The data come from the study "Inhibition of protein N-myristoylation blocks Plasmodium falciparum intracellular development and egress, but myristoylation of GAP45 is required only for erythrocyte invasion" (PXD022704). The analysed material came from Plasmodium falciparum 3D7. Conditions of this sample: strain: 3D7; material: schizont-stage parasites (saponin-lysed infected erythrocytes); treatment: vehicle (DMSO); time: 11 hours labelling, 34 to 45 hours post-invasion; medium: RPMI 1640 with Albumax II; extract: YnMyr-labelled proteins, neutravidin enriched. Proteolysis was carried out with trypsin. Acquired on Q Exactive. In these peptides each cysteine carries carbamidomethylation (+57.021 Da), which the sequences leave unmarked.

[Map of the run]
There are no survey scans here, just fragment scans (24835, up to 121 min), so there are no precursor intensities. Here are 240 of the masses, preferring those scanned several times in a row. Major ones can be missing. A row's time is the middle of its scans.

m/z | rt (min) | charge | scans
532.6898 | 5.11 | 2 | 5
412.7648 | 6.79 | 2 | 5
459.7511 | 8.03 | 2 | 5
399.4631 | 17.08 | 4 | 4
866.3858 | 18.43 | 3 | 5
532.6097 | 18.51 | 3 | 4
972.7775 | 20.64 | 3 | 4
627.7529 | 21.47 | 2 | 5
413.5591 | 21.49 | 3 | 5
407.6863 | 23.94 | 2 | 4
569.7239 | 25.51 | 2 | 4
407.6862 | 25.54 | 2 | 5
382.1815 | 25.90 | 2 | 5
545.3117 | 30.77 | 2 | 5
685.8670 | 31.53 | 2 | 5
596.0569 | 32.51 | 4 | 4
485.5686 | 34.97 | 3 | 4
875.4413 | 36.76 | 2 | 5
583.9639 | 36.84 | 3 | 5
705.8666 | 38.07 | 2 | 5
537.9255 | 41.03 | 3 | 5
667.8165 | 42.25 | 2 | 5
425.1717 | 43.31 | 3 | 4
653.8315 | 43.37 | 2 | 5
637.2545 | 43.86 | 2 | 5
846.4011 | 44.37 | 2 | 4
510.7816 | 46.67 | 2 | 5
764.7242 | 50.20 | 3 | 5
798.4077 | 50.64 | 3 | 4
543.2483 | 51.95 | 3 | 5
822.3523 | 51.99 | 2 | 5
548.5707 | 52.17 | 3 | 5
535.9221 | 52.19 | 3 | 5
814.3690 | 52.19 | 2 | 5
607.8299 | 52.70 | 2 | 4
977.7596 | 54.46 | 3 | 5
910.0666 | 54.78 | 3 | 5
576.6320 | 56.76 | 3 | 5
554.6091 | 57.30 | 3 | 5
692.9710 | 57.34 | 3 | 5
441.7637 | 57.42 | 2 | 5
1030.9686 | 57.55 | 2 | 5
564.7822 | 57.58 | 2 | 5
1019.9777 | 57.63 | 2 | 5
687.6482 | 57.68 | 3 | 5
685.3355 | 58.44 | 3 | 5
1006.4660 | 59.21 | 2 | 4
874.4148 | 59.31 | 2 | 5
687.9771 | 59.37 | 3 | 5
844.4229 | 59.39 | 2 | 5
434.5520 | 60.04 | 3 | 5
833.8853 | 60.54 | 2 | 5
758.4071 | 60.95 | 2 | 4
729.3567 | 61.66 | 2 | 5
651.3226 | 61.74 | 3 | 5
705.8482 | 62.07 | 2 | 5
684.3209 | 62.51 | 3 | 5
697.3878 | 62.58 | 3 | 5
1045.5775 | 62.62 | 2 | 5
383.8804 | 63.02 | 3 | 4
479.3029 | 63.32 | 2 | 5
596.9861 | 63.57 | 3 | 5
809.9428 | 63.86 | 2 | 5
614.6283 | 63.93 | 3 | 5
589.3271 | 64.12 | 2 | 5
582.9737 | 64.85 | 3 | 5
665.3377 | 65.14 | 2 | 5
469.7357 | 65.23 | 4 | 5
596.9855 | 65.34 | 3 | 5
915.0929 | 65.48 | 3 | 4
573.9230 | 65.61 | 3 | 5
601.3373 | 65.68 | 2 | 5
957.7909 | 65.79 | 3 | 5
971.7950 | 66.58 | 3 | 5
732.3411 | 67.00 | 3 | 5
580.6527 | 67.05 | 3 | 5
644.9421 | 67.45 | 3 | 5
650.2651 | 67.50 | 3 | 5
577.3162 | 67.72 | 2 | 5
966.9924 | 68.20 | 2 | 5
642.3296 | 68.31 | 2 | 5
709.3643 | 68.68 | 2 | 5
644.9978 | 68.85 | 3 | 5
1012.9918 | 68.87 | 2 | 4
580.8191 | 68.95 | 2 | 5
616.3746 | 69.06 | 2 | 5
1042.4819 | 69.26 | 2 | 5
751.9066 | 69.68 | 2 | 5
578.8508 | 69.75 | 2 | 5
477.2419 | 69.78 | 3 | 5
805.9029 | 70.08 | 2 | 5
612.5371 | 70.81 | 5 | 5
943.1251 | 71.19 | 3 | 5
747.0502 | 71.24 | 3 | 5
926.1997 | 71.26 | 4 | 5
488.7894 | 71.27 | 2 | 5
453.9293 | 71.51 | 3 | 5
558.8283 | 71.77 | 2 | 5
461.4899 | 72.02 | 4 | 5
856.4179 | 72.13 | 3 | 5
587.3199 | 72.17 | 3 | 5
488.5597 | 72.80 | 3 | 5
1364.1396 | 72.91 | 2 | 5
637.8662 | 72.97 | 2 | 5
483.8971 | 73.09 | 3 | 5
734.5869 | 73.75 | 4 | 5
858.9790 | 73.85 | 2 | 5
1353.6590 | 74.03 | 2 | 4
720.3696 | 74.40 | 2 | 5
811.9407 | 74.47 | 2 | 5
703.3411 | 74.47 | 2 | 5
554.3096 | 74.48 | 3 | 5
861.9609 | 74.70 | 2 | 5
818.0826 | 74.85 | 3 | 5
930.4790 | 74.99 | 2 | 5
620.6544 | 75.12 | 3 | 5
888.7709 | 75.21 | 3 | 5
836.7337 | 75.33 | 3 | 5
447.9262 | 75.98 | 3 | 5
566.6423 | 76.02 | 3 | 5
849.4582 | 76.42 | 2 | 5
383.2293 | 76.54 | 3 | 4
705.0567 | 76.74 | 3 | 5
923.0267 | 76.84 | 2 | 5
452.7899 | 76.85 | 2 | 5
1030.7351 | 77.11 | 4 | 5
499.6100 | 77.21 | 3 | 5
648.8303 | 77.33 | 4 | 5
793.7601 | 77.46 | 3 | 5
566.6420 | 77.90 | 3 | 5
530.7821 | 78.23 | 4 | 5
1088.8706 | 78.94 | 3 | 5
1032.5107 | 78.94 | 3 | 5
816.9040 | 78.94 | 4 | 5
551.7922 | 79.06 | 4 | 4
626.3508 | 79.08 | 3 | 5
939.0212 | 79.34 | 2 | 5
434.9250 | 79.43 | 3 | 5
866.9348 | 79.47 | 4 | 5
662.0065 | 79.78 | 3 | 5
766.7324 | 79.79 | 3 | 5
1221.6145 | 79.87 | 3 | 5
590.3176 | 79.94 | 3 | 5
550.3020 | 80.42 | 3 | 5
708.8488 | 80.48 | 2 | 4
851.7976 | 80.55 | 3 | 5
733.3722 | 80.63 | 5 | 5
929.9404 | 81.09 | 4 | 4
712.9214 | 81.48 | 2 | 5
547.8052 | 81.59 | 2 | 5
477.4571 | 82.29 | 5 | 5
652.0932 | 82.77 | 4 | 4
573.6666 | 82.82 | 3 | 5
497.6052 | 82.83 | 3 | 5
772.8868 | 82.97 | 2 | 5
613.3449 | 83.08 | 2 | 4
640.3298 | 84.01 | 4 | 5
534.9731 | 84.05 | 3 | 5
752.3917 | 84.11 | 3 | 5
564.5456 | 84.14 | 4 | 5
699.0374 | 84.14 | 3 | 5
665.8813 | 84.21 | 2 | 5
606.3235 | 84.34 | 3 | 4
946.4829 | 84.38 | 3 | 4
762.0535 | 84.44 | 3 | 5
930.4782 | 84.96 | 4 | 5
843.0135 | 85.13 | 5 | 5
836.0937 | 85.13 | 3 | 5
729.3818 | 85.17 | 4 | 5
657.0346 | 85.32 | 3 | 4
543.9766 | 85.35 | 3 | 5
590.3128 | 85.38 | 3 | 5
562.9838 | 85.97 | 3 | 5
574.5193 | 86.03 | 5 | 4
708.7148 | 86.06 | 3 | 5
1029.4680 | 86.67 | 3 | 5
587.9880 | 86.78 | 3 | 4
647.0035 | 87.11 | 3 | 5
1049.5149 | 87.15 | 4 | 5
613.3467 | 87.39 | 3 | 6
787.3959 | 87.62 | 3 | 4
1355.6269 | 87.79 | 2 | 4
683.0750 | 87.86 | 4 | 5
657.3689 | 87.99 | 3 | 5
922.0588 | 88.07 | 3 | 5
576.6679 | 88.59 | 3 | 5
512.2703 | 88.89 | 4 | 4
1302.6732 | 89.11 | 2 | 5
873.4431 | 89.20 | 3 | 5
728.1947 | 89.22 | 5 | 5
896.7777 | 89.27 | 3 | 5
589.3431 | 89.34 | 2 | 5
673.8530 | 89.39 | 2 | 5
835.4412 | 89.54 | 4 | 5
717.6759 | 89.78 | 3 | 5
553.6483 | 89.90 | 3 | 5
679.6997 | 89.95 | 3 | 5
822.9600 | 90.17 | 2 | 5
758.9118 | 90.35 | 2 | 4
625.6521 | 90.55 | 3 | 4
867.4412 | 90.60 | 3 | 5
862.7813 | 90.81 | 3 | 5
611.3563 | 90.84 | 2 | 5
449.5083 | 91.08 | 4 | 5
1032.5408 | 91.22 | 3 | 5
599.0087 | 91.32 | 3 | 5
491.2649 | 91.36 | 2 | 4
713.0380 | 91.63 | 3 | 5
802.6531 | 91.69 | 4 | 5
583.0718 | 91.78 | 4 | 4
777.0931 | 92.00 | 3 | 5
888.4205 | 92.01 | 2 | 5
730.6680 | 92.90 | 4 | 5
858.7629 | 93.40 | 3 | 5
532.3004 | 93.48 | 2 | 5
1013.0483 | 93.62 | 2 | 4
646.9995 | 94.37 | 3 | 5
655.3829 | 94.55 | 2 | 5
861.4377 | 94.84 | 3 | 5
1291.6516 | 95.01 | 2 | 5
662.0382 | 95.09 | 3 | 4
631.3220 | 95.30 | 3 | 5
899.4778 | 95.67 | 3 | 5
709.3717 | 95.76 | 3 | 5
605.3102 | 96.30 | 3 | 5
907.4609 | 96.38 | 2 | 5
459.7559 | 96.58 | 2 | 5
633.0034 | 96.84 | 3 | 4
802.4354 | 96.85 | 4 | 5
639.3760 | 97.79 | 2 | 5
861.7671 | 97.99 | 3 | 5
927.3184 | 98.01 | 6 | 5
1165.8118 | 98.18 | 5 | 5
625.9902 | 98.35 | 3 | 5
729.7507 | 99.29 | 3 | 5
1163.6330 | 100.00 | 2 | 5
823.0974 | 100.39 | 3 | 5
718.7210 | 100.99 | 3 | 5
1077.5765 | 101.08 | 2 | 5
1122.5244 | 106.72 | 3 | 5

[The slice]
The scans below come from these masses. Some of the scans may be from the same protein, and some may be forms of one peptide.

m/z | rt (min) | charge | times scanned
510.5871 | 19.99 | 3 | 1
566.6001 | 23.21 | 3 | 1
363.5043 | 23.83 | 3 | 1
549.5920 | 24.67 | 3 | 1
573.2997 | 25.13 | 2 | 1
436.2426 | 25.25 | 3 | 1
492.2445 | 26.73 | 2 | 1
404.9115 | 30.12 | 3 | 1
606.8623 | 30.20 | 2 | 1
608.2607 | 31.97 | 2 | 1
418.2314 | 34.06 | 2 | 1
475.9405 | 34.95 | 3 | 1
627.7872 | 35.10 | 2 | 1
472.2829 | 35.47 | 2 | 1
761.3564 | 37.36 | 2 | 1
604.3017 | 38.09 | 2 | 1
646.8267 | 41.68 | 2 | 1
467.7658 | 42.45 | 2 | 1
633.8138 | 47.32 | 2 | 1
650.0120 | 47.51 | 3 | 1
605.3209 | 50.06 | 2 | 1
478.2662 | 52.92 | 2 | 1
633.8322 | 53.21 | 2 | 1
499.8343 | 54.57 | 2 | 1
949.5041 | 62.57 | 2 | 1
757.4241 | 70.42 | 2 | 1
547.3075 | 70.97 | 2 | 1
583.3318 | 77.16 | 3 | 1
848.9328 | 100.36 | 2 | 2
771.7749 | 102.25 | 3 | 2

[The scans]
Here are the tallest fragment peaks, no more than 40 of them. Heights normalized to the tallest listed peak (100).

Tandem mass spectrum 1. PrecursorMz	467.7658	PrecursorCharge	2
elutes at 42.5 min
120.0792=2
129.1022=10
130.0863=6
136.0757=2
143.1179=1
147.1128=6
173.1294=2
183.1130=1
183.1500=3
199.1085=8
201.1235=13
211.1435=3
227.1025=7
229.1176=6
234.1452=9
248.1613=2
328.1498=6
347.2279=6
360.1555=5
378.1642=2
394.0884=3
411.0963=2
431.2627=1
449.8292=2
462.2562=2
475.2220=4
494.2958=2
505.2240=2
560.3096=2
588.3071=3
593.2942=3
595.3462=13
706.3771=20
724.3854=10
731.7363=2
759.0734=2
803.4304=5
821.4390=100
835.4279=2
Leading candidate: LPETFISK
Posterior probability: 99%
Runners-up: none in contention
From: AP complex subunit beta (PF3D7_0528100, Q8I3I6)
Peak identities: F immonium 120.0792; y1-H2O 129.1022; y1-NH3 130.0863; y1 147.1128; internal IS-CO 173.1294; internal IS-H2O 183.1130; a2 183.1500; internal PE-CO 199.1085; internal IS 201.1235; b2 211.1435; internal PE 227.1025; y2 234.1452; internal PET 328.1498; y3 347.2279; internal ETF-H2O 360.1555; internal ETF 378.1642; y4 494.2958; a5 560.3096; b5 588.3071; y5 595.3462; y6-H2O 706.3771; y6 724.3854; y7-H2O 803.4304; y7 821.4390

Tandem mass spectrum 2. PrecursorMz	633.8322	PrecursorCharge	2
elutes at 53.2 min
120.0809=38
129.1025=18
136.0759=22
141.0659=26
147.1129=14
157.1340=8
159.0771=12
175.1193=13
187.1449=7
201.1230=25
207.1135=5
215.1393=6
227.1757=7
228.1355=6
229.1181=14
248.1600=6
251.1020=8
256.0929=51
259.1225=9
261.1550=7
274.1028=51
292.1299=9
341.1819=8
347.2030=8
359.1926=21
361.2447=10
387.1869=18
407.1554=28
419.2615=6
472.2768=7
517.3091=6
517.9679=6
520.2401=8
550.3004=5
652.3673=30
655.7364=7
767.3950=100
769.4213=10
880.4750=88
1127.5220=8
Leading candidate: GTDLIDYQITK
Posterior probability: 99%
Runners-up: none in contention
From: Duffy binding-like merozoite surface protein (PF3D7_1035700, Q8IJ52)
Peak identities: y1-H2O 129.1025; Y immonium 136.0759; b2-H2O 141.0659; y1 147.1129; b2 159.0771; internal IT-CO 187.1449; internal DL-CO 201.1230; internal IT 215.1393; internal LI 227.1757; internal DL 229.1181; y2 248.1600; b3-H2O 256.0929; b3 274.1028; internal YQ 292.1299; a4 359.1926; y3 361.2447; b4 387.1869; internal DYQ 407.1554; y4-NH3 472.2768; internal IDYQ 520.2401; y5 652.3673; y6 767.3950; y7 880.4750

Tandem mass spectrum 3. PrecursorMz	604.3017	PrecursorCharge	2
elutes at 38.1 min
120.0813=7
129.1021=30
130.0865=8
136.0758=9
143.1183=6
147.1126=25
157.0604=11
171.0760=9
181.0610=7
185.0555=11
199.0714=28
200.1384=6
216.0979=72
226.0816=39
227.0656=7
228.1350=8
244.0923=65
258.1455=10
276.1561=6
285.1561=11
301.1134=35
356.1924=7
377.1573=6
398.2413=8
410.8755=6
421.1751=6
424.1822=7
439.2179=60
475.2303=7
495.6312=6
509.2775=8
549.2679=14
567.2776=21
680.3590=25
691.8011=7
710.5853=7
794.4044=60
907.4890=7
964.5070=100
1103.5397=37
Leading candidate: NEGLNLQYEK
Posterior probability: 99%
Runners-up: none in contention
From: Aspartyl protease (PF3D7_1025300, Q8IJF2)
Peak identities: y1-H2O 129.1021; y1-NH3 130.0865; Y immonium 136.0758; y1 147.1126; internal LN-CO 200.1384; a2 216.0979; b2-H2O 226.0816; b2-NH3 227.0656; internal LN 228.1350; b2 244.0923; y2-H2O 258.1455; y2 276.1561; internal GLN 285.1561; b3 301.1134; internal NLQ 356.1924; internal GLNL 398.2413; y3 439.2179; y4-H2O 549.2679; y4 567.2776; y5 680.3590; y6 794.4044; y7 907.4890; y8 964.5070

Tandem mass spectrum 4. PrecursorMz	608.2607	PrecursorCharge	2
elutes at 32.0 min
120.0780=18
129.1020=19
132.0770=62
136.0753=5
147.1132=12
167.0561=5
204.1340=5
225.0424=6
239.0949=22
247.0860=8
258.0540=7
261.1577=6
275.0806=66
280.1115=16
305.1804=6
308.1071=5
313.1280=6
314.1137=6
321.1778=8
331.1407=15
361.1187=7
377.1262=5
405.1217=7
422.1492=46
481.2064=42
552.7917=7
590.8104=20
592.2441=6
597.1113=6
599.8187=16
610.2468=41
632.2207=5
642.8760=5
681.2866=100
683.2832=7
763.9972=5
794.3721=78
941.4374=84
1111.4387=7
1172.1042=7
Leading candidate: NCFLAECSSK
Posterior probability: 99%
Runners-up: none in contention
From: ADP-ribosylation factor, putative (PF3D7_0920500, Q8I2U8)
Peak identities: F immonium 120.0780; y1-H2O 129.1020; y1 147.1132; a2 247.0860; b2-NH3 258.0540; internal FL 261.1577; b2 275.0806; internal CF-CO 280.1115; internal CF 308.1071; y3 321.1778; internal AEC 361.1187; b3-NH3 405.1217; b3 422.1492; y4 481.2064; y5-H2O 592.2441; y5 610.2468; y6 681.2866; y7 794.3721; y8 941.4374

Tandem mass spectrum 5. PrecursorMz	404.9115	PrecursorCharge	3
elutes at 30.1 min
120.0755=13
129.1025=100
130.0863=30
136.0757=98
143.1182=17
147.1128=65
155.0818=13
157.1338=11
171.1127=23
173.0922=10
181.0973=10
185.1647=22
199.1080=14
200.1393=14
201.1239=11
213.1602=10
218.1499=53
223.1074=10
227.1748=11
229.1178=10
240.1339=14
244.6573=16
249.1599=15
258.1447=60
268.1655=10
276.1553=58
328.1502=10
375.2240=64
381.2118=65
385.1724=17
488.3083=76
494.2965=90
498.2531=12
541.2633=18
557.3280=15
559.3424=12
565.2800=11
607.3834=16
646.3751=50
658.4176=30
Leading candidate: VKPTEGLLVEK
Posterior probability: 99%
Runners-up: none in contention
From: ADP-ribosylation factor, putative (PF3D7_0920500, Q8I2U8)
Peak identities: y1-H2O 129.1025; y1-NH3 130.0863; y1 147.1128; y4^2+ 244.6573; y2-H2O 258.1447; y2 276.1553; internal PTE 328.1502; y3 375.2240; internal PTEG 385.1724; y4 488.3083; internal PTEGL 498.2531; y10^2+ 557.3280; y6 658.4176

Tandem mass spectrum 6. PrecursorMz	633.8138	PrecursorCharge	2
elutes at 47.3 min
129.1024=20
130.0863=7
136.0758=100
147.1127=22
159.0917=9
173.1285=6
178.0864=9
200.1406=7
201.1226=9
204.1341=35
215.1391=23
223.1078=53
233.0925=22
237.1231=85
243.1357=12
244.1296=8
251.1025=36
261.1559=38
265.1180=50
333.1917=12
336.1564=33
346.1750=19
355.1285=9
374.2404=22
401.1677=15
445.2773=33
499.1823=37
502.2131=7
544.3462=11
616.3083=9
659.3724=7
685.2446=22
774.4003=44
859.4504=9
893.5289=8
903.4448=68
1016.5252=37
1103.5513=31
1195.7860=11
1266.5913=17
Leading candidate: YSLEDDVAINK
Posterior probability: 99%
Runners-up: none in contention
From: ADP-ribosylation factor, putative (PF3D7_0920500, Q8I2U8)
Peak identities: y1-H2O 129.1024; y1-NH3 130.0863; Y immonium 136.0758; y1 147.1127; internal SL-CO 173.1285; internal SL 201.1226; internal LE-CO 215.1391; a2 223.1078; b2-H2O 233.0925; internal LE 243.1357; y2-NH3 244.1296; b2 251.1025; y2 261.1559; b3-H2O 346.1750; y3 374.2404; internal DDVA 401.1677; y4 445.2773; y5 544.3462; y6 659.3724; y7 774.4003; y8 903.4448; y9 1016.5252; y10 1103.5513

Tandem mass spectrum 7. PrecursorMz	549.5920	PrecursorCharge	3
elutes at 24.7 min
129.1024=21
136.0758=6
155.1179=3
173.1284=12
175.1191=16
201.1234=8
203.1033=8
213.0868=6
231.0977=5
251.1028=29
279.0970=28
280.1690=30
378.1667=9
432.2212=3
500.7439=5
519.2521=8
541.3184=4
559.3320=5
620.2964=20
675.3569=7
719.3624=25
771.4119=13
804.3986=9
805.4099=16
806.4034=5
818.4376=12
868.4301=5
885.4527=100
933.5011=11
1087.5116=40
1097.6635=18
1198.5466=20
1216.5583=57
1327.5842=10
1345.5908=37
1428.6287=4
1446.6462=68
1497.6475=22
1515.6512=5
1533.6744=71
Leading candidate: LSTEESDNPDLRDR
Posterior probability: 99%
Runners-up: none in contention
From: AP complex subunit beta (PF3D7_0528100, Q8I3I6)
Peak identities: a2 173.1284; y1 175.1191; b2 201.1234; internal TE-CO 203.1033; internal PD 213.0868; internal TE 231.0977; y4^2+ 280.1690; y8^2+ 500.7439; y4-H2O 541.3184; y4 559.3320; y6 771.4119; y7-NH3 868.4301; y7 885.4527; y9 1087.5116; y10-H2O 1198.5466; y10 1216.5583; y11-H2O 1327.5842; y11 1345.5908; y12-H2O 1428.6287; y12 1446.6462; y13 1533.6744
Probably mixed in: DYVVTSGGGGGK/2 at m/z 548.77, with b2 279.0970; b3 378.1667; y6 432.2212; y7 519.2521; y8 620.2964; y10 818.4376

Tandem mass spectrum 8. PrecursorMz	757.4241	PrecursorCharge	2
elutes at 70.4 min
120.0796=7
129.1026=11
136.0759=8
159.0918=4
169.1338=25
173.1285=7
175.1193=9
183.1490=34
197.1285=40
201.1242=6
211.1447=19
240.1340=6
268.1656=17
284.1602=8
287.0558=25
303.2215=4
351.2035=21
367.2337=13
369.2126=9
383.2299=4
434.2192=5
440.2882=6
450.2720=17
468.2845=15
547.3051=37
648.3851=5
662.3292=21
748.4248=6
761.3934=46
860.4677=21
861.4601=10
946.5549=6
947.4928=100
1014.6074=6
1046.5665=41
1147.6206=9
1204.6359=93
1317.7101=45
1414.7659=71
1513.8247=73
Leading candidate: VPIGTVSVVDLVCR
Posterior probability: 99%
Runners-up: none in contention
From: Glyceraldehyde-3-phosphate dehydrogenase (PF3D7_1462800, Q8IKK7)
Peak identities: a2 169.1338; internal TV-CO 173.1285; y1 175.1193; internal PI-CO 183.1490; b2 197.1285; internal TV 201.1242; internal PI 211.1447; internal PIG 268.1656; b4 367.2337; internal PIGT 369.2126; y3 434.2192; a5 440.2882; b5-H2O 450.2720; b5 468.2845; y4 547.3051; y5 662.3292; p-H2O^2+ 748.4248; y6 761.3934; y7 860.4677; y8 947.4928; y9 1046.5665; y10 1147.6206; y11 1204.6359; y12 1317.7101; y13 1414.7659

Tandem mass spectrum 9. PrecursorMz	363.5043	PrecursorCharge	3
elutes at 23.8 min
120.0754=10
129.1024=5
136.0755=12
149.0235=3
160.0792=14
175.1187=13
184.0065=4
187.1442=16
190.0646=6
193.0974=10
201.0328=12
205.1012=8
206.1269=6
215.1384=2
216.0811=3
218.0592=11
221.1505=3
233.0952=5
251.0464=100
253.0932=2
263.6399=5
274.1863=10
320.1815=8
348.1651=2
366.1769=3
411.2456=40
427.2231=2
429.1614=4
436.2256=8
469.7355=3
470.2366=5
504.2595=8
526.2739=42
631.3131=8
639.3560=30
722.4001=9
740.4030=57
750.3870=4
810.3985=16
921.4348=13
Leading candidate: GCMTLDHVR
Posterior probability: 99%
Runners-up: none in contention
From: ADP-ribosylation factor, putative (PF3D7_0920500, Q8I2U8)
Peak identities: y1 175.1187; internal TL-CO 187.1442; a2 190.0646; internal MT-CO 205.1012; y3^2+ 206.1269; internal TL 215.1384; b2 218.0592; internal MT 233.0952; internal DH 253.0932; y4^2+ 263.6399; y2 274.1863; y5^2+ 320.1815; internal LDH 366.1769; y3 411.2456; y7-H2O^2+ 427.2231; y7^2+ 436.2256; y4 526.2739; y5 639.3560; y6-H2O 722.4001; y6 740.4030

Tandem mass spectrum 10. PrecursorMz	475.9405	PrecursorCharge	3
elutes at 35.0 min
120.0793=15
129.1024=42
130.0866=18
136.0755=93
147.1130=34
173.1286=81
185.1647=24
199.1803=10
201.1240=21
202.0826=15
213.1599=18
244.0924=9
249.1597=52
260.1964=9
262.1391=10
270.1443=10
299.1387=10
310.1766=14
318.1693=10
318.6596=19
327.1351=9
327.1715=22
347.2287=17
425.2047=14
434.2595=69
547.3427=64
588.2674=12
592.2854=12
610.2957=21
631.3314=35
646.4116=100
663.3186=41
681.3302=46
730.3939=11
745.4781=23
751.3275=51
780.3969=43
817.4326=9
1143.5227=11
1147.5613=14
Leading candidate: LSHANSAVVLSSIK
Posterior probability: 99%
Runners-up: none in contention
From: AP complex subunit beta (PF3D7_0528100, Q8I3I6)
Peak identities: y1-H2O 129.1024; y1-NH3 130.0866; y1 147.1130; a2 173.1286; internal VL-CO 185.1647; b2 201.1240; internal NS 202.0826; internal VL 213.1599; y2 260.1964; b5^2+ 262.1391; y3 347.2287; y4 434.2595; y5 547.3427; b6-H2O 592.2854; b6 610.2957; y6 646.4116; b7-H2O 663.3186; b7 681.3302; y7 745.4781; b8 780.3969

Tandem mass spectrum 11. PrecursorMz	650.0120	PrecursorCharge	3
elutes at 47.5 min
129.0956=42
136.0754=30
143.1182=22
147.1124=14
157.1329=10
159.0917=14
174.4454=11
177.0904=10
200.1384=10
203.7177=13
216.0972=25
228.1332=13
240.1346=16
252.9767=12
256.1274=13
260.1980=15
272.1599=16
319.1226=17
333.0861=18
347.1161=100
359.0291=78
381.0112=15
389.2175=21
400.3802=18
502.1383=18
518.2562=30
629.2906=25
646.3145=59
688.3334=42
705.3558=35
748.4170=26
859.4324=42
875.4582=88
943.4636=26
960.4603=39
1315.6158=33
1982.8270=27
Leading candidate: KYDALNIGITNVQENQK
Posterior probability: 98%
Runners-up: none in contention
From: Aspartyl protease (PF3D7_1025300, Q8IJF2)
Peak identities: Y immonium 136.0754; y1 147.1124; internal LN-CO 200.1384; internal TN 216.0972; internal LN 228.1332; internal GIT 272.1599; y3 389.2175; y4 518.2562; y5-NH3 629.2906; y5 646.3145; b6-NH3 688.3334; b6 705.3558; y7 859.4324; b8 875.4582; y8 960.4603

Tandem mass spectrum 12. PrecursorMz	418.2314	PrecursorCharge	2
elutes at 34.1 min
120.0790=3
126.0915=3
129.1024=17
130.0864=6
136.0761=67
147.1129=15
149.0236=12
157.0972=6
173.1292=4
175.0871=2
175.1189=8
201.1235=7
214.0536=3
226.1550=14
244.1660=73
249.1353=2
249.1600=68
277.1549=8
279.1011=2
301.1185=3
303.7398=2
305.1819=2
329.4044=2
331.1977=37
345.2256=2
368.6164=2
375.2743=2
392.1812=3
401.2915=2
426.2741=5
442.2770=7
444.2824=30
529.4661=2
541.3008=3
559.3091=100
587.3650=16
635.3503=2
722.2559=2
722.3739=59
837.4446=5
Leading candidate: LYDISPK
Posterior probability: 99%
Runners-up: none in contention
From: AP complex subunit beta (PF3D7_0528100, Q8I3I6)
Peak identities: y1-H2O 129.1024; y1-NH3 130.0864; Y immonium 136.0761; y1 147.1129; internal IS-CO 173.1292; internal IS 201.1235; y2-H2O 226.1550; y2 244.1660; a2 249.1600; b2 277.1549; y3 331.1977; b3 392.1812; y4-H2O 426.2741; y4 444.2824; y5-H2O 541.3008; y5 559.3091; y6 722.3739

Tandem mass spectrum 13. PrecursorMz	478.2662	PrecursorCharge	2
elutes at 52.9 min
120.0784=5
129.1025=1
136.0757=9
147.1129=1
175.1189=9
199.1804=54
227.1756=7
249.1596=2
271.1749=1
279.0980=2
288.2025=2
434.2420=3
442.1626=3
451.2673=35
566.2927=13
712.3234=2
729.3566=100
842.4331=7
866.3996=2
Leading candidate: LIYDYIR
Posterior probability: 99%
Runners-up: none in contention
From: Glycosylphosphatidylinositol anchor attachment 1 protein, putative (PF3D7_1369000, C0H5L4)
Peak identities: Y immonium 136.0757; y1 175.1189; a2 199.1804; b2 227.1756; y2-NH3 271.1749; internal YD 279.0980; y2 288.2025; y3-NH3 434.2420; internal YDY 442.1626; y3 451.2673; y4 566.2927; y5-NH3 712.3234; y5 729.3566; y6 842.4331

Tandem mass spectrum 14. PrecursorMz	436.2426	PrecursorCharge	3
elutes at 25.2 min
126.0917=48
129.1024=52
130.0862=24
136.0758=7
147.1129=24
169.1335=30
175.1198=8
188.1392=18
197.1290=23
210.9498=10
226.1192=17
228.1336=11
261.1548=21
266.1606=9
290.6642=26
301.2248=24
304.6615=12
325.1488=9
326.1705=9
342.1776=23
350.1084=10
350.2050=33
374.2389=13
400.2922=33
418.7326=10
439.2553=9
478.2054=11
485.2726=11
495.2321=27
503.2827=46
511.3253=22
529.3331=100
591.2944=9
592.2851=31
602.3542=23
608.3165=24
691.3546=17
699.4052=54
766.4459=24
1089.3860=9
Leading candidate: DNHKIPVELNK
Posterior probability: 99%
Runners-up: none in contention
From: Aspartyl protease (PF3D7_1025300, Q8IJF2)
Peak identities: y1-H2O 129.1024; y1-NH3 130.0862; y1 147.1129; y2 261.1548; b5^2+ 304.6615; internal PVE 326.1705; b3-NH3 350.1084; y6^2+ 350.2050; y3 374.2389; internal IPVE 439.2553; b4-NH3 478.2054; y4-H2O 485.2726; b4 495.2321; y4 503.2827; b5-NH3 591.2944; y5 602.3542; b5 608.3165; y6 699.4052

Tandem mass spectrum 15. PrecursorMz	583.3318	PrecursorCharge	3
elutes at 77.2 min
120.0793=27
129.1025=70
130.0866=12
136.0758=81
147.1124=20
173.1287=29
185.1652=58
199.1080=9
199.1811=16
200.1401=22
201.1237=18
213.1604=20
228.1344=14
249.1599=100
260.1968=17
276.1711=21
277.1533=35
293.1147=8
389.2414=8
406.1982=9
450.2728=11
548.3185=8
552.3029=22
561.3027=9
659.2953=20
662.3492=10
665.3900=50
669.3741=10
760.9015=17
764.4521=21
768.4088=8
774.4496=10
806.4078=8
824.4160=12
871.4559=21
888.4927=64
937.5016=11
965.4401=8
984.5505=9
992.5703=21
Leading candidate: LVSDKNVDLVLYELK
Posterior probability: 99%
Runners-up: none in contention
From: AP complex subunit beta (PF3D7_0528100, Q8I3I6)
Peak identities: y1-H2O 129.1025; y1-NH3 130.0866; Y immonium 136.0758; y1 147.1124; a2 185.1652; b2 213.1604; y2 260.1968; y3 389.2414; internal LYE 406.1982; y4 552.3029; y5 665.3900; y6 764.4521; y13^2+ 768.4088; b8 871.4559; b9 984.5505; y8 992.5703

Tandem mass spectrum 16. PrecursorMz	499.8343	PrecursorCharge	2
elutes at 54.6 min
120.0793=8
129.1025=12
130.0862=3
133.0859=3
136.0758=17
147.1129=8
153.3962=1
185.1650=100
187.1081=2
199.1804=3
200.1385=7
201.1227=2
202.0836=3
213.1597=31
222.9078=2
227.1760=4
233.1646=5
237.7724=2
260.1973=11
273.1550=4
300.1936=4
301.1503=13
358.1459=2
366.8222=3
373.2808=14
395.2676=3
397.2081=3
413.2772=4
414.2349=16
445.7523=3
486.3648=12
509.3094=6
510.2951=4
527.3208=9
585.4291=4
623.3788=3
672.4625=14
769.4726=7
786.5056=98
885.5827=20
Leading candidate: IVNSVLLLK
Posterior probability: 99%
Runners-up: none in contention
From: Aspartyl protease (PF3D7_1025300, Q8IJF2)
Peak identities: y1-H2O 129.1025; y1-NH3 130.0862; y1 147.1129; a2 185.1650; internal SV 187.1081; internal LL-CO 199.1804; internal NS 202.0836; b2 213.1597; internal LL 227.1760; y2 260.1973; internal SVL 300.1936; internal VNS 301.1503; y3 373.2808; b4-NH3 397.2081; internal SVLL 413.2772; b4 414.2349; y4 486.3648; y5 585.4291; y6 672.4625; y7 786.5056; y8 885.5827

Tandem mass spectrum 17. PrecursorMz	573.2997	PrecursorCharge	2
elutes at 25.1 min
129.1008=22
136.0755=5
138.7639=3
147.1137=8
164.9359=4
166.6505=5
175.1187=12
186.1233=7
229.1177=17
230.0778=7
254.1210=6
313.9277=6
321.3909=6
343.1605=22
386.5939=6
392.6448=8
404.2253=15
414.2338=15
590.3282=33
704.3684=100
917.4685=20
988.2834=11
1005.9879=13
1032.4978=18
Leading candidate: LDNVNSVTQR
Posterior probability: 99%
Runners-up: none in contention
From: Duffy binding-like merozoite surface protein (PF3D7_1035700, Q8IJ52)
Peak identities: y1 175.1187; b2 229.1177; internal DN 230.0778; b3 343.1605; y3 404.2253; y5 590.3282; y6 704.3684; y8 917.4685; y9 1032.4978

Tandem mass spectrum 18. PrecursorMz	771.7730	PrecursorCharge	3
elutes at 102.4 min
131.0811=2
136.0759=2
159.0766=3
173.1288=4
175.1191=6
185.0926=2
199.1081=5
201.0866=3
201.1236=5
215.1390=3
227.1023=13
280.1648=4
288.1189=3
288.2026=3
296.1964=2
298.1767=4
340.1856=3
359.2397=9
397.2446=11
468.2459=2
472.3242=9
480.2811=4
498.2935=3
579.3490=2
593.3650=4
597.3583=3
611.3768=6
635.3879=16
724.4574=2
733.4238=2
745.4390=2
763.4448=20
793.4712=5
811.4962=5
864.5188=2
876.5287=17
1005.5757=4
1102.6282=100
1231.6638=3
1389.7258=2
Leading candidate: LSPSLVTLLSAEPEIQYIALR
Posterior probability: 99%
Runners-up: none in contention
From: AP complex subunit beta (PF3D7_0528100, Q8I3I6)
Peak identities: internal SA-CO 131.0811; Y immonium 136.0759; internal SA 159.0766; a2 173.1288; y1 175.1191; internal SP 185.0926; internal EP-CO 199.1081; internal AE 201.0866; b2 201.1236; internal TL 215.1390; internal EP 227.1023; b3-H2O 280.1648; internal SAE 288.1189; y2 288.2026; b3 298.1767; internal PEI 340.1856; y3 359.2397; internal PSLV 397.2446; internal PEIQ 468.2459; y4 472.3242; b5-H2O 480.2811; b5 498.2935; b6-H2O 579.3490; b6 597.3583; internal PSLVTL 611.3768; y5 635.3879; y6 763.4448; b8-H2O 793.4712; b8 811.4962; y7 876.5287; y8 1005.5757; y9 1102.6282; y10 1231.6638; y12 1389.7258

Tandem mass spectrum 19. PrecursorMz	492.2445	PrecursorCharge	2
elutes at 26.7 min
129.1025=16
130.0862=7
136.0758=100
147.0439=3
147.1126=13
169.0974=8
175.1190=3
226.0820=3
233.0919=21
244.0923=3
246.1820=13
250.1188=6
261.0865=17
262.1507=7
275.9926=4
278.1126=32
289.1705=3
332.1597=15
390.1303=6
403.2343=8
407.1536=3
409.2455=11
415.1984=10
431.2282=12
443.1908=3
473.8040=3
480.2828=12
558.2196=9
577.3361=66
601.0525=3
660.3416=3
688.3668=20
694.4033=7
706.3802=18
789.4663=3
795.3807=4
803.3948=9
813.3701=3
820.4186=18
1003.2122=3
Leading candidate: YNEPAYVK
Posterior probability: 99%
Runners-up: none in contention
From: AP complex subunit beta (PF3D7_0528100, Q8I3I6)
Peak identities: y1-H2O 129.1025; y1-NH3 130.0862; Y immonium 136.0758; y1 147.1126; internal PA 169.0974; internal NE-H2O 226.0820; internal NE 244.0923; y2 246.1820; a2 250.1188; b2-NH3 261.0865; b2 278.1126; y5^2+ 289.1705; internal PAY 332.1597; b3-NH3 390.1303; b3 407.1536; y3 409.2455; internal PAYV 431.2282; y4 480.2828; b5-NH3 558.2196; y5 577.3361; y6-H2O 688.3668; y6 706.3802; y7-NH3 803.3948; y7 820.4186

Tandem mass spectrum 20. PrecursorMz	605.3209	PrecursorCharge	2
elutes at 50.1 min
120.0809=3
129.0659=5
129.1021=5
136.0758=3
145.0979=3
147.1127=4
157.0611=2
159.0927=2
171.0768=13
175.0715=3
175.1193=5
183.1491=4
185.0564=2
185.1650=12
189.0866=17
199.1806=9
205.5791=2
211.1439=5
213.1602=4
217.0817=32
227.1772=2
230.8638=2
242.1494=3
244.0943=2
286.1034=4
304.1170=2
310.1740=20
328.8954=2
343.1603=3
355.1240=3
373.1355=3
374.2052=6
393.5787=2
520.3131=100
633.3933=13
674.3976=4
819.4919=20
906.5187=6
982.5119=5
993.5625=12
Leading candidate: TDSSSVIPLYK
Posterior probability: 99%
Runners-up: none in contention
From: AP complex subunit beta (PF3D7_0528100, Q8I3I6)
Peak identities: y1-H2O 129.1021; Y immonium 136.0758; y1 147.1127; internal SS-H2O 157.0611; internal SS 175.0715; internal IP-CO 183.1491; internal VI-CO 185.1650; a2 189.0866; internal IP 211.1439; internal VI 213.1602; b2 217.0817; b3-H2O 286.1034; b3 304.1170; y2 310.1740; b4-H2O 373.1355; internal PLY 374.2052; y4 520.3131; y5 633.3933; y7 819.4919; y8 906.5187; y9 993.5625

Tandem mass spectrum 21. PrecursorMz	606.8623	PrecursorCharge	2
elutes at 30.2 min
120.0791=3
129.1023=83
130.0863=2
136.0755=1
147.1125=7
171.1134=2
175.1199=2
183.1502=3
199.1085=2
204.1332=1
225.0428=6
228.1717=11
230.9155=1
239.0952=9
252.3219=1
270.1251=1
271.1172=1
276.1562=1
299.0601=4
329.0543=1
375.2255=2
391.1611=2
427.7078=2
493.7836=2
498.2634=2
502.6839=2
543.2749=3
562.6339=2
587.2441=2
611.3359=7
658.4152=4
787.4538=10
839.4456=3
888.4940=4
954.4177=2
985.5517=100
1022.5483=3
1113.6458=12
The same neutral mass as scan 5, at another charge and at about the same time. Recurring here: that scan's y1, y2, y3 and y6.
Leading candidate: VKPTEGLLVEK
Posterior probability: 99%
Runners-up: none in contention
From: ADP-ribosylation factor, putative (PF3D7_0920500, Q8I2U8)
Peak identities: y1-H2O 129.1023; y1-NH3 130.0863; y1 147.1125; internal GL 171.1134; internal PT 199.1085; b2 228.1717; y2 276.1562; y3 375.2255; internal PTEGLL 611.3359; y6 658.4152; y7 787.4538; y8 888.4940; y9 985.5517; y10 1113.6458

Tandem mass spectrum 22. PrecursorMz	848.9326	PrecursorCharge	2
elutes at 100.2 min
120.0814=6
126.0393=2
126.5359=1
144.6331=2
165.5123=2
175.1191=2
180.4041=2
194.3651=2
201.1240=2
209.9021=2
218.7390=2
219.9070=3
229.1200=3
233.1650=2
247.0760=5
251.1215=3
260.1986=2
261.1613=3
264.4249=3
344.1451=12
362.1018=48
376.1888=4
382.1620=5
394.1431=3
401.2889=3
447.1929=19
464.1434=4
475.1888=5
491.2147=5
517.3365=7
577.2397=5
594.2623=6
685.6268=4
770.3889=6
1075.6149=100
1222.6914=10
Leading candidate: MDDLFPNSIFSGLLK
Posterior probability: 90%
Runners-up: none in contention
From: Aspartyl protease (PF3D7_1025300, Q8IJF2)
Peak identities: F immonium 120.0814; internal SI 201.1240; internal DL 229.1200; internal LF-CO 233.1650; b2 247.0760; y2 260.1986; internal LF 261.1613; internal DDL 344.1451; b3 362.1018; internal DLF 376.1888; a4 447.1929; b4 475.1888; internal DDLF 491.2147; y5 517.3365; y10 1075.6149; y11 1222.6914

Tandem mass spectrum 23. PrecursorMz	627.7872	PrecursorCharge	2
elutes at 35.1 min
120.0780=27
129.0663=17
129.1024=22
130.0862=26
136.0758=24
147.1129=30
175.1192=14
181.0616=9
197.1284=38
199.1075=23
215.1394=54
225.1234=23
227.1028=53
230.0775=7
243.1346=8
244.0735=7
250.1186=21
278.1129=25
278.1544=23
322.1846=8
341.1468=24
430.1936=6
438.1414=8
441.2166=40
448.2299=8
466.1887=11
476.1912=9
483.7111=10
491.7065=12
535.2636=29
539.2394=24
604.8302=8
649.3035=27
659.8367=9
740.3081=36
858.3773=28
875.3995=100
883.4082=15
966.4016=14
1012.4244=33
Leading candidate: ELENDNVYMK
Posterior probability: 99%
Runners-up: none in contention
From: Aspartyl protease (PF3D7_1025300, Q8IJF2)
Peak identities: y1-H2O 129.1024; y1-NH3 130.0862; Y immonium 136.0758; y1 147.1129; a2 215.1394; b2-H2O 225.1234; b2 243.1346; y2 278.1544; y3 441.2166; y7 883.4082

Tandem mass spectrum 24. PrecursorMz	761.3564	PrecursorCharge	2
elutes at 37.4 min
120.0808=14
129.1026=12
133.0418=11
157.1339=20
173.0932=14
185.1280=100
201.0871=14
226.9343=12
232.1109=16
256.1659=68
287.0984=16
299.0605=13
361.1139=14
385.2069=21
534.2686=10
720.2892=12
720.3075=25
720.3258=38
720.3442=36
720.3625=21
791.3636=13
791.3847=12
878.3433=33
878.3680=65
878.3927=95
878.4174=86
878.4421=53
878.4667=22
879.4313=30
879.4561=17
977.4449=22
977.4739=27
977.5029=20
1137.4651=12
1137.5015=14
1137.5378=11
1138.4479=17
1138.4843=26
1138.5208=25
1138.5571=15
Leading candidate: IAAECVSAADNCLK
Posterior probability: 99%
Runners-up: none in contention
From: Alpha/beta-hydrolase, putative (PF3D7_1328500, A0A5K1K859)
Peak identities: y1-H2O 129.1026; C(cam) immonium 133.0418; a2 157.1339; b2 185.1280; b3 256.1659; internal AEC 361.1139; b4 385.2069; y4 534.2686; y6 720.3258; y7 791.3636; y8 878.3927; y9 977.4739; y10 1137.5015

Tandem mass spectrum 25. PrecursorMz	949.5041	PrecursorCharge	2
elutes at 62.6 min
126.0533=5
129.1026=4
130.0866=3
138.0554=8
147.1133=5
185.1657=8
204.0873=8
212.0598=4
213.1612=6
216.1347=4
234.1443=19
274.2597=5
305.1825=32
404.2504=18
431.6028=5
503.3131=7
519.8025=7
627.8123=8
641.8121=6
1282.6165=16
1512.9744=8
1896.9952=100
Leading candidate: VLQDFDHVDNVLVVASK
Posterior probability: 90%
Runners-up: none in contention
From: ADP-ribosylation factor, putative (PF3D7_0920500, Q8I2U8)
Peak identities: y1-H2O 129.1026; y1-NH3 130.0866; y1 147.1133; a2 185.1657; b2 213.1612; y2-H2O 216.1347; y2 234.1443; y3 305.1825; y4 404.2504; y5 503.3131; b11^2+ 641.8121; b11 1282.6165

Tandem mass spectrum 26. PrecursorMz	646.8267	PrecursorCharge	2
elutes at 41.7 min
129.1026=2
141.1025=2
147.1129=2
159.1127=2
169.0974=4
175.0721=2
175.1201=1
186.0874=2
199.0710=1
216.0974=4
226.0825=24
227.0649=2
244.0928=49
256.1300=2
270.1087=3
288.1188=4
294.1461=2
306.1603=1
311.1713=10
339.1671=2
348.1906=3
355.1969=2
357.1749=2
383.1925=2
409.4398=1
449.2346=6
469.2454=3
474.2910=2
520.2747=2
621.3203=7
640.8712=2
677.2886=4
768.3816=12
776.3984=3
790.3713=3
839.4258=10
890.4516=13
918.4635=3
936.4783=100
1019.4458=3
Leading candidate: ENIPAFTATGGSK
Posterior probability: 99%
Runners-up: none in contention
From: Glycosylphosphatidylinositol anchor attachment 1 protein, putative (PF3D7_1369000, C0H5L4)
Peak identities: y1-H2O 129.1026; internal PA-CO 141.1025; y1 147.1129; internal PA 169.0974; a2 216.0974; b2-H2O 226.0825; b2-NH3 227.0649; b2 244.0928; b3-H2O 339.1671; y4 348.1906; b3 357.1749; y5 449.2346; y6 520.2747; y7 621.3203; y8 768.3816; y9 839.4258; y10-H2O 918.4635; y10 936.4783

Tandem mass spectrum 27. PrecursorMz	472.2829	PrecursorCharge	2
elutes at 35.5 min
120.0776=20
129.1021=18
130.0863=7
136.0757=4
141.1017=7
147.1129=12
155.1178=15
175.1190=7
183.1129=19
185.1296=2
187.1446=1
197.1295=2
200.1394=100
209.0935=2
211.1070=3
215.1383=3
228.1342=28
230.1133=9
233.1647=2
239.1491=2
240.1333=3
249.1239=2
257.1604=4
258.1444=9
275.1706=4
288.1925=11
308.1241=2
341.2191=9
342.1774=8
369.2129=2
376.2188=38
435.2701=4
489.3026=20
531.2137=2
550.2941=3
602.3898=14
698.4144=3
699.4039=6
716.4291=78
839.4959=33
Leading candidate: NINLITQK
Posterior probability: 99%
Runners-up: none in contention
From: AP complex subunit beta (PF3D7_0528100, Q8I3I6)
Peak identities: y1-H2O 129.1021; y1-NH3 130.0863; y1 147.1129; internal IT-CO 187.1446; internal IT-H2O 197.1295; a2 200.1394; b2-NH3 211.1070; internal IT 215.1383; b2 228.1342; internal TQ 230.1133; y2-H2O 257.1604; y2-NH3 258.1444; y2 275.1706; internal INL 341.2191; b3 342.1774; y3 376.2188; y4 489.3026; y5 602.3898; y6-H2O 698.4144; y6-NH3 699.4039; y6 716.4291

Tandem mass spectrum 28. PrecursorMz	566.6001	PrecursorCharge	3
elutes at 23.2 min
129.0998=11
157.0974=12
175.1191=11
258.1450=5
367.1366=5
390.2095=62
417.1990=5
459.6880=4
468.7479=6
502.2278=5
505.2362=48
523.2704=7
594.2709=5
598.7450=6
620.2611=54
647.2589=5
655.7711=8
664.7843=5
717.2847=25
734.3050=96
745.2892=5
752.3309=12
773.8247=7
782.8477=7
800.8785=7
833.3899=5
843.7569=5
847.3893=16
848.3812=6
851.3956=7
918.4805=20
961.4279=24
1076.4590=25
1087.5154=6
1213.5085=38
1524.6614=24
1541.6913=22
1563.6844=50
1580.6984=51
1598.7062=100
Leading candidate: VGTLNHDNLNDDTNR
Posterior probability: 99%
Runners-up: none in contention
From: C2 domain-containing protein (PF3D7_1110100, A0A143ZYA8)
Peak identities: a2 129.0998; b2 157.0974; y1 175.1191; b3 258.1450; internal NHD 367.1366; y3 390.2095; b8-H2O^2+ 417.1990; y4 505.2362; y10-NH3^2+ 598.7450; y5 620.2611; y11-NH3^2+ 655.7711; y6-NH3 717.2847; y6 734.3050; b8-H2O 833.3899; y7 847.3893; b8 851.3956; y8 961.4279; y9 1076.4590; y10 1213.5085; y13-NH3 1524.6614; y13 1541.6913; y14-H2O 1580.6984; y14 1598.7062

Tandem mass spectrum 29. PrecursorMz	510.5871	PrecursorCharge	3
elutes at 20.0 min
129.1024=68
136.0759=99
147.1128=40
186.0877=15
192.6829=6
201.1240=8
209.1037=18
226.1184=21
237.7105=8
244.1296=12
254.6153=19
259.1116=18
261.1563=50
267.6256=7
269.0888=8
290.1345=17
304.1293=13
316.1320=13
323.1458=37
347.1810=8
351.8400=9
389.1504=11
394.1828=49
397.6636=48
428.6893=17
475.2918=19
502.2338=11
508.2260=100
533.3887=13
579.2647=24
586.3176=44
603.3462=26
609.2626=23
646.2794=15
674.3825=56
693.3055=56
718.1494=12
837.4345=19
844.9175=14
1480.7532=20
Leading candidate: HANANANYAQTLNK
Posterior probability: 99%
Runners-up: none in contention
From: C2 domain-containing protein (PF3D7_1110100, A0A143ZYA8)
Peak identities: y1-H2O 129.1024; Y immonium 136.0759; y1 147.1128; internal AN 186.0877; b2 209.1037; y2-NH3 244.1296; b5^2+ 254.6153; y2 261.1563; b6^2+ 290.1345; b3 323.1458; b4 394.1828; b8^2+ 428.6893; y4 475.2918; b5 508.2260; b6 579.2647; y5-NH3 586.3176; y5 603.3462; y6 674.3825; b7 693.3055; y7 837.4345

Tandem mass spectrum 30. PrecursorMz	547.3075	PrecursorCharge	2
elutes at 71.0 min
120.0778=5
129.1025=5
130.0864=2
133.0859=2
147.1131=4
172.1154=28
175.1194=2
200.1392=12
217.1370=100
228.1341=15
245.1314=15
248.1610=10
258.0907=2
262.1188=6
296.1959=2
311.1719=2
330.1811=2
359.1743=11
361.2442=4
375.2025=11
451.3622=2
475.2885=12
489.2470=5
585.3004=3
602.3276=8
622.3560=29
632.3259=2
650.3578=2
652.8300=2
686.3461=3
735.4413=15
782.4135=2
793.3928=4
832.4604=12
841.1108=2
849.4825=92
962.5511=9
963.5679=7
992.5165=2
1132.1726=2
Leading candidate: MINLFNLTK
Posterior probability: 99%
Runners-up: none in contention
From: Glycosylphosphatidylinositol anchor attachment 1 protein, putative (PF3D7_1369000, C0H5L4)
Peak identities: y1-H2O 129.1025; y1-NH3 130.0864; y1 147.1131; internal IN-CO 200.1392; a2 217.1370; internal IN 228.1341; b2 245.1314; y2 248.1610; internal FN 262.1188; b3 359.1743; y3 361.2442; internal NLF 375.2025; y4 475.2885; internal NLFN 489.2470; y5 622.3560; y6 735.4413; y7-NH3 832.4604; y7 849.4825

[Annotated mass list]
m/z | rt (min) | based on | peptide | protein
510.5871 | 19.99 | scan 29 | HANANANYAQTLNK | C2 domain-containing protein (A0A143ZYA8)
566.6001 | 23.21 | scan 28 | VGTLNHDNLNDDTNR | C2 domain-containing protein (A0A143ZYA8)
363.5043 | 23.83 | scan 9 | GCMTLDHVR | ADP-ribosylation factor, putative (Q8I2U8)
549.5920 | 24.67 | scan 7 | LSTEESDNPDLRDR | AP complex subunit beta (Q8I3I6)
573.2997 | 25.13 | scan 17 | LDNVNSVTQR | Duffy binding-like merozoite surface protein (Q8IJ52)
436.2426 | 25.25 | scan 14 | DNHKIPVELNK | Aspartyl protease (Q8IJF2)
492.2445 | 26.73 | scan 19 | YNEPAYVK | AP complex subunit beta (Q8I3I6)
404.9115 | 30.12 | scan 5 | VKPTEGLLVEK | ADP-ribosylation factor, putative (Q8I2U8)
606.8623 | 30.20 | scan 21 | VKPTEGLLVEK | ADP-ribosylation factor, putative (Q8I2U8)
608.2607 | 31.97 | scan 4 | NCFLAECSSK | ADP-ribosylation factor, putative (Q8I2U8)
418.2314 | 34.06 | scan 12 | LYDISPK | AP complex subunit beta (Q8I3I6)
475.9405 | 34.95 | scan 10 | LSHANSAVVLSSIK | AP complex subunit beta (Q8I3I6)
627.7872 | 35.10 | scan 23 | ELENDNVYMK | Aspartyl protease (Q8IJF2)
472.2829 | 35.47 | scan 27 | NINLITQK | AP complex subunit beta (Q8I3I6)
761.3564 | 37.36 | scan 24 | IAAECVSAADNCLK | Alpha/beta-hydrolase, putative (A0A5K1K859)
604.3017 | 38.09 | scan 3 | NEGLNLQYEK | Aspartyl protease (Q8IJF2)
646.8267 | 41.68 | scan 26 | ENIPAFTATGGSK | Glycosylphosphatidylinositol anchor attachment 1 protein, putative (C0H5L4)
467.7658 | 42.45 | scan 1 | LPETFISK | AP complex subunit beta (Q8I3I6)
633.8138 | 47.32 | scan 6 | YSLEDDVAINK | ADP-ribosylation factor, putative (Q8I2U8)
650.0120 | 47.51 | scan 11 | KYDALNIGITNVQENQK | Aspartyl protease (Q8IJF2)
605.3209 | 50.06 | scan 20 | TDSSSVIPLYK | AP complex subunit beta (Q8I3I6)
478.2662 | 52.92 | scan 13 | LIYDYIR | Glycosylphosphatidylinositol anchor attachment 1 protein, putative (C0H5L4)
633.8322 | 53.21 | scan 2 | GTDLIDYQITK | Duffy binding-like merozoite surface protein (Q8IJ52)
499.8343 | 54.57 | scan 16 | IVNSVLLLK | Aspartyl protease (Q8IJF2)
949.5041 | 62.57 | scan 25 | VLQDFDHVDNVLVVASK | ADP-ribosylation factor, putative (Q8I2U8)
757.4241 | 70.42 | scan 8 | VPIGTVSVVDLVCR | Glyceraldehyde-3-phosphate dehydrogenase (Q8IKK7)
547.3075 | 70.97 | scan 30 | MINLFNLTK | Glycosylphosphatidylinositol anchor attachment 1 protein, putative (C0H5L4)
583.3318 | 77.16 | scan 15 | LVSDKNVDLVLYELK | AP complex subunit beta (Q8I3I6)
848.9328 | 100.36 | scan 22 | MDDLFPNSIFSGLLK | Aspartyl protease (Q8IJF2)
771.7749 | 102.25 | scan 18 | LSPSLVTLLSAEPEIQYIALR | AP complex subunit beta (Q8I3I6)

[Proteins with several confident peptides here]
- Scans 1, 7, 10, 12, 15, 18, 19, 20 and 27: 9 peptides of AP complex subunit beta (PF3D7_0528100, Q8I3I6). These scans cover residues 148-154, 251-264, 286-314, 330-337, 347-361, 511-524, 579-586 and 905-915 of its 929 residues.
- Scans 2 and 17: 2 peptides of Duffy binding-like merozoite surface protein (PF3D7_1035700, Q8IJ52). These scans cover residues 256-266 and 507-516 of its 697 residues.
- Scans 3, 11, 14, 16, 22 and 23: 6 peptides of Aspartyl protease (PF3D7_1025300, Q8IJF2). These scans cover residues 167-176, 369-379, 431-447, 486-495, 553-561 and 743-757 of its 922 residues.
- Scans 4, 5, 6, 9, 21 and 25: 5 peptides of ADP-ribosylation factor, putative (PF3D7_0920500, Q8I2U8). These scans cover residues 50-60, 75-85, 113-129, 134-142 and 154-163 of its 191 residues.
- Scans 13, 26 and 30: 3 peptides of Glycosylphosphatidylinositol anchor attachment 1 protein, putative (PF3D7_1369000, C0H5L4). These scans cover residues 90-96, 283-295 and 302-310 of its 795 residues.
- Scans 28 and 29: 2 peptides of C2 domain-containing protein (PF3D7_1110100, A0A143ZYA8). These scans cover residues 397-410 and 426-440 of its 850 residues.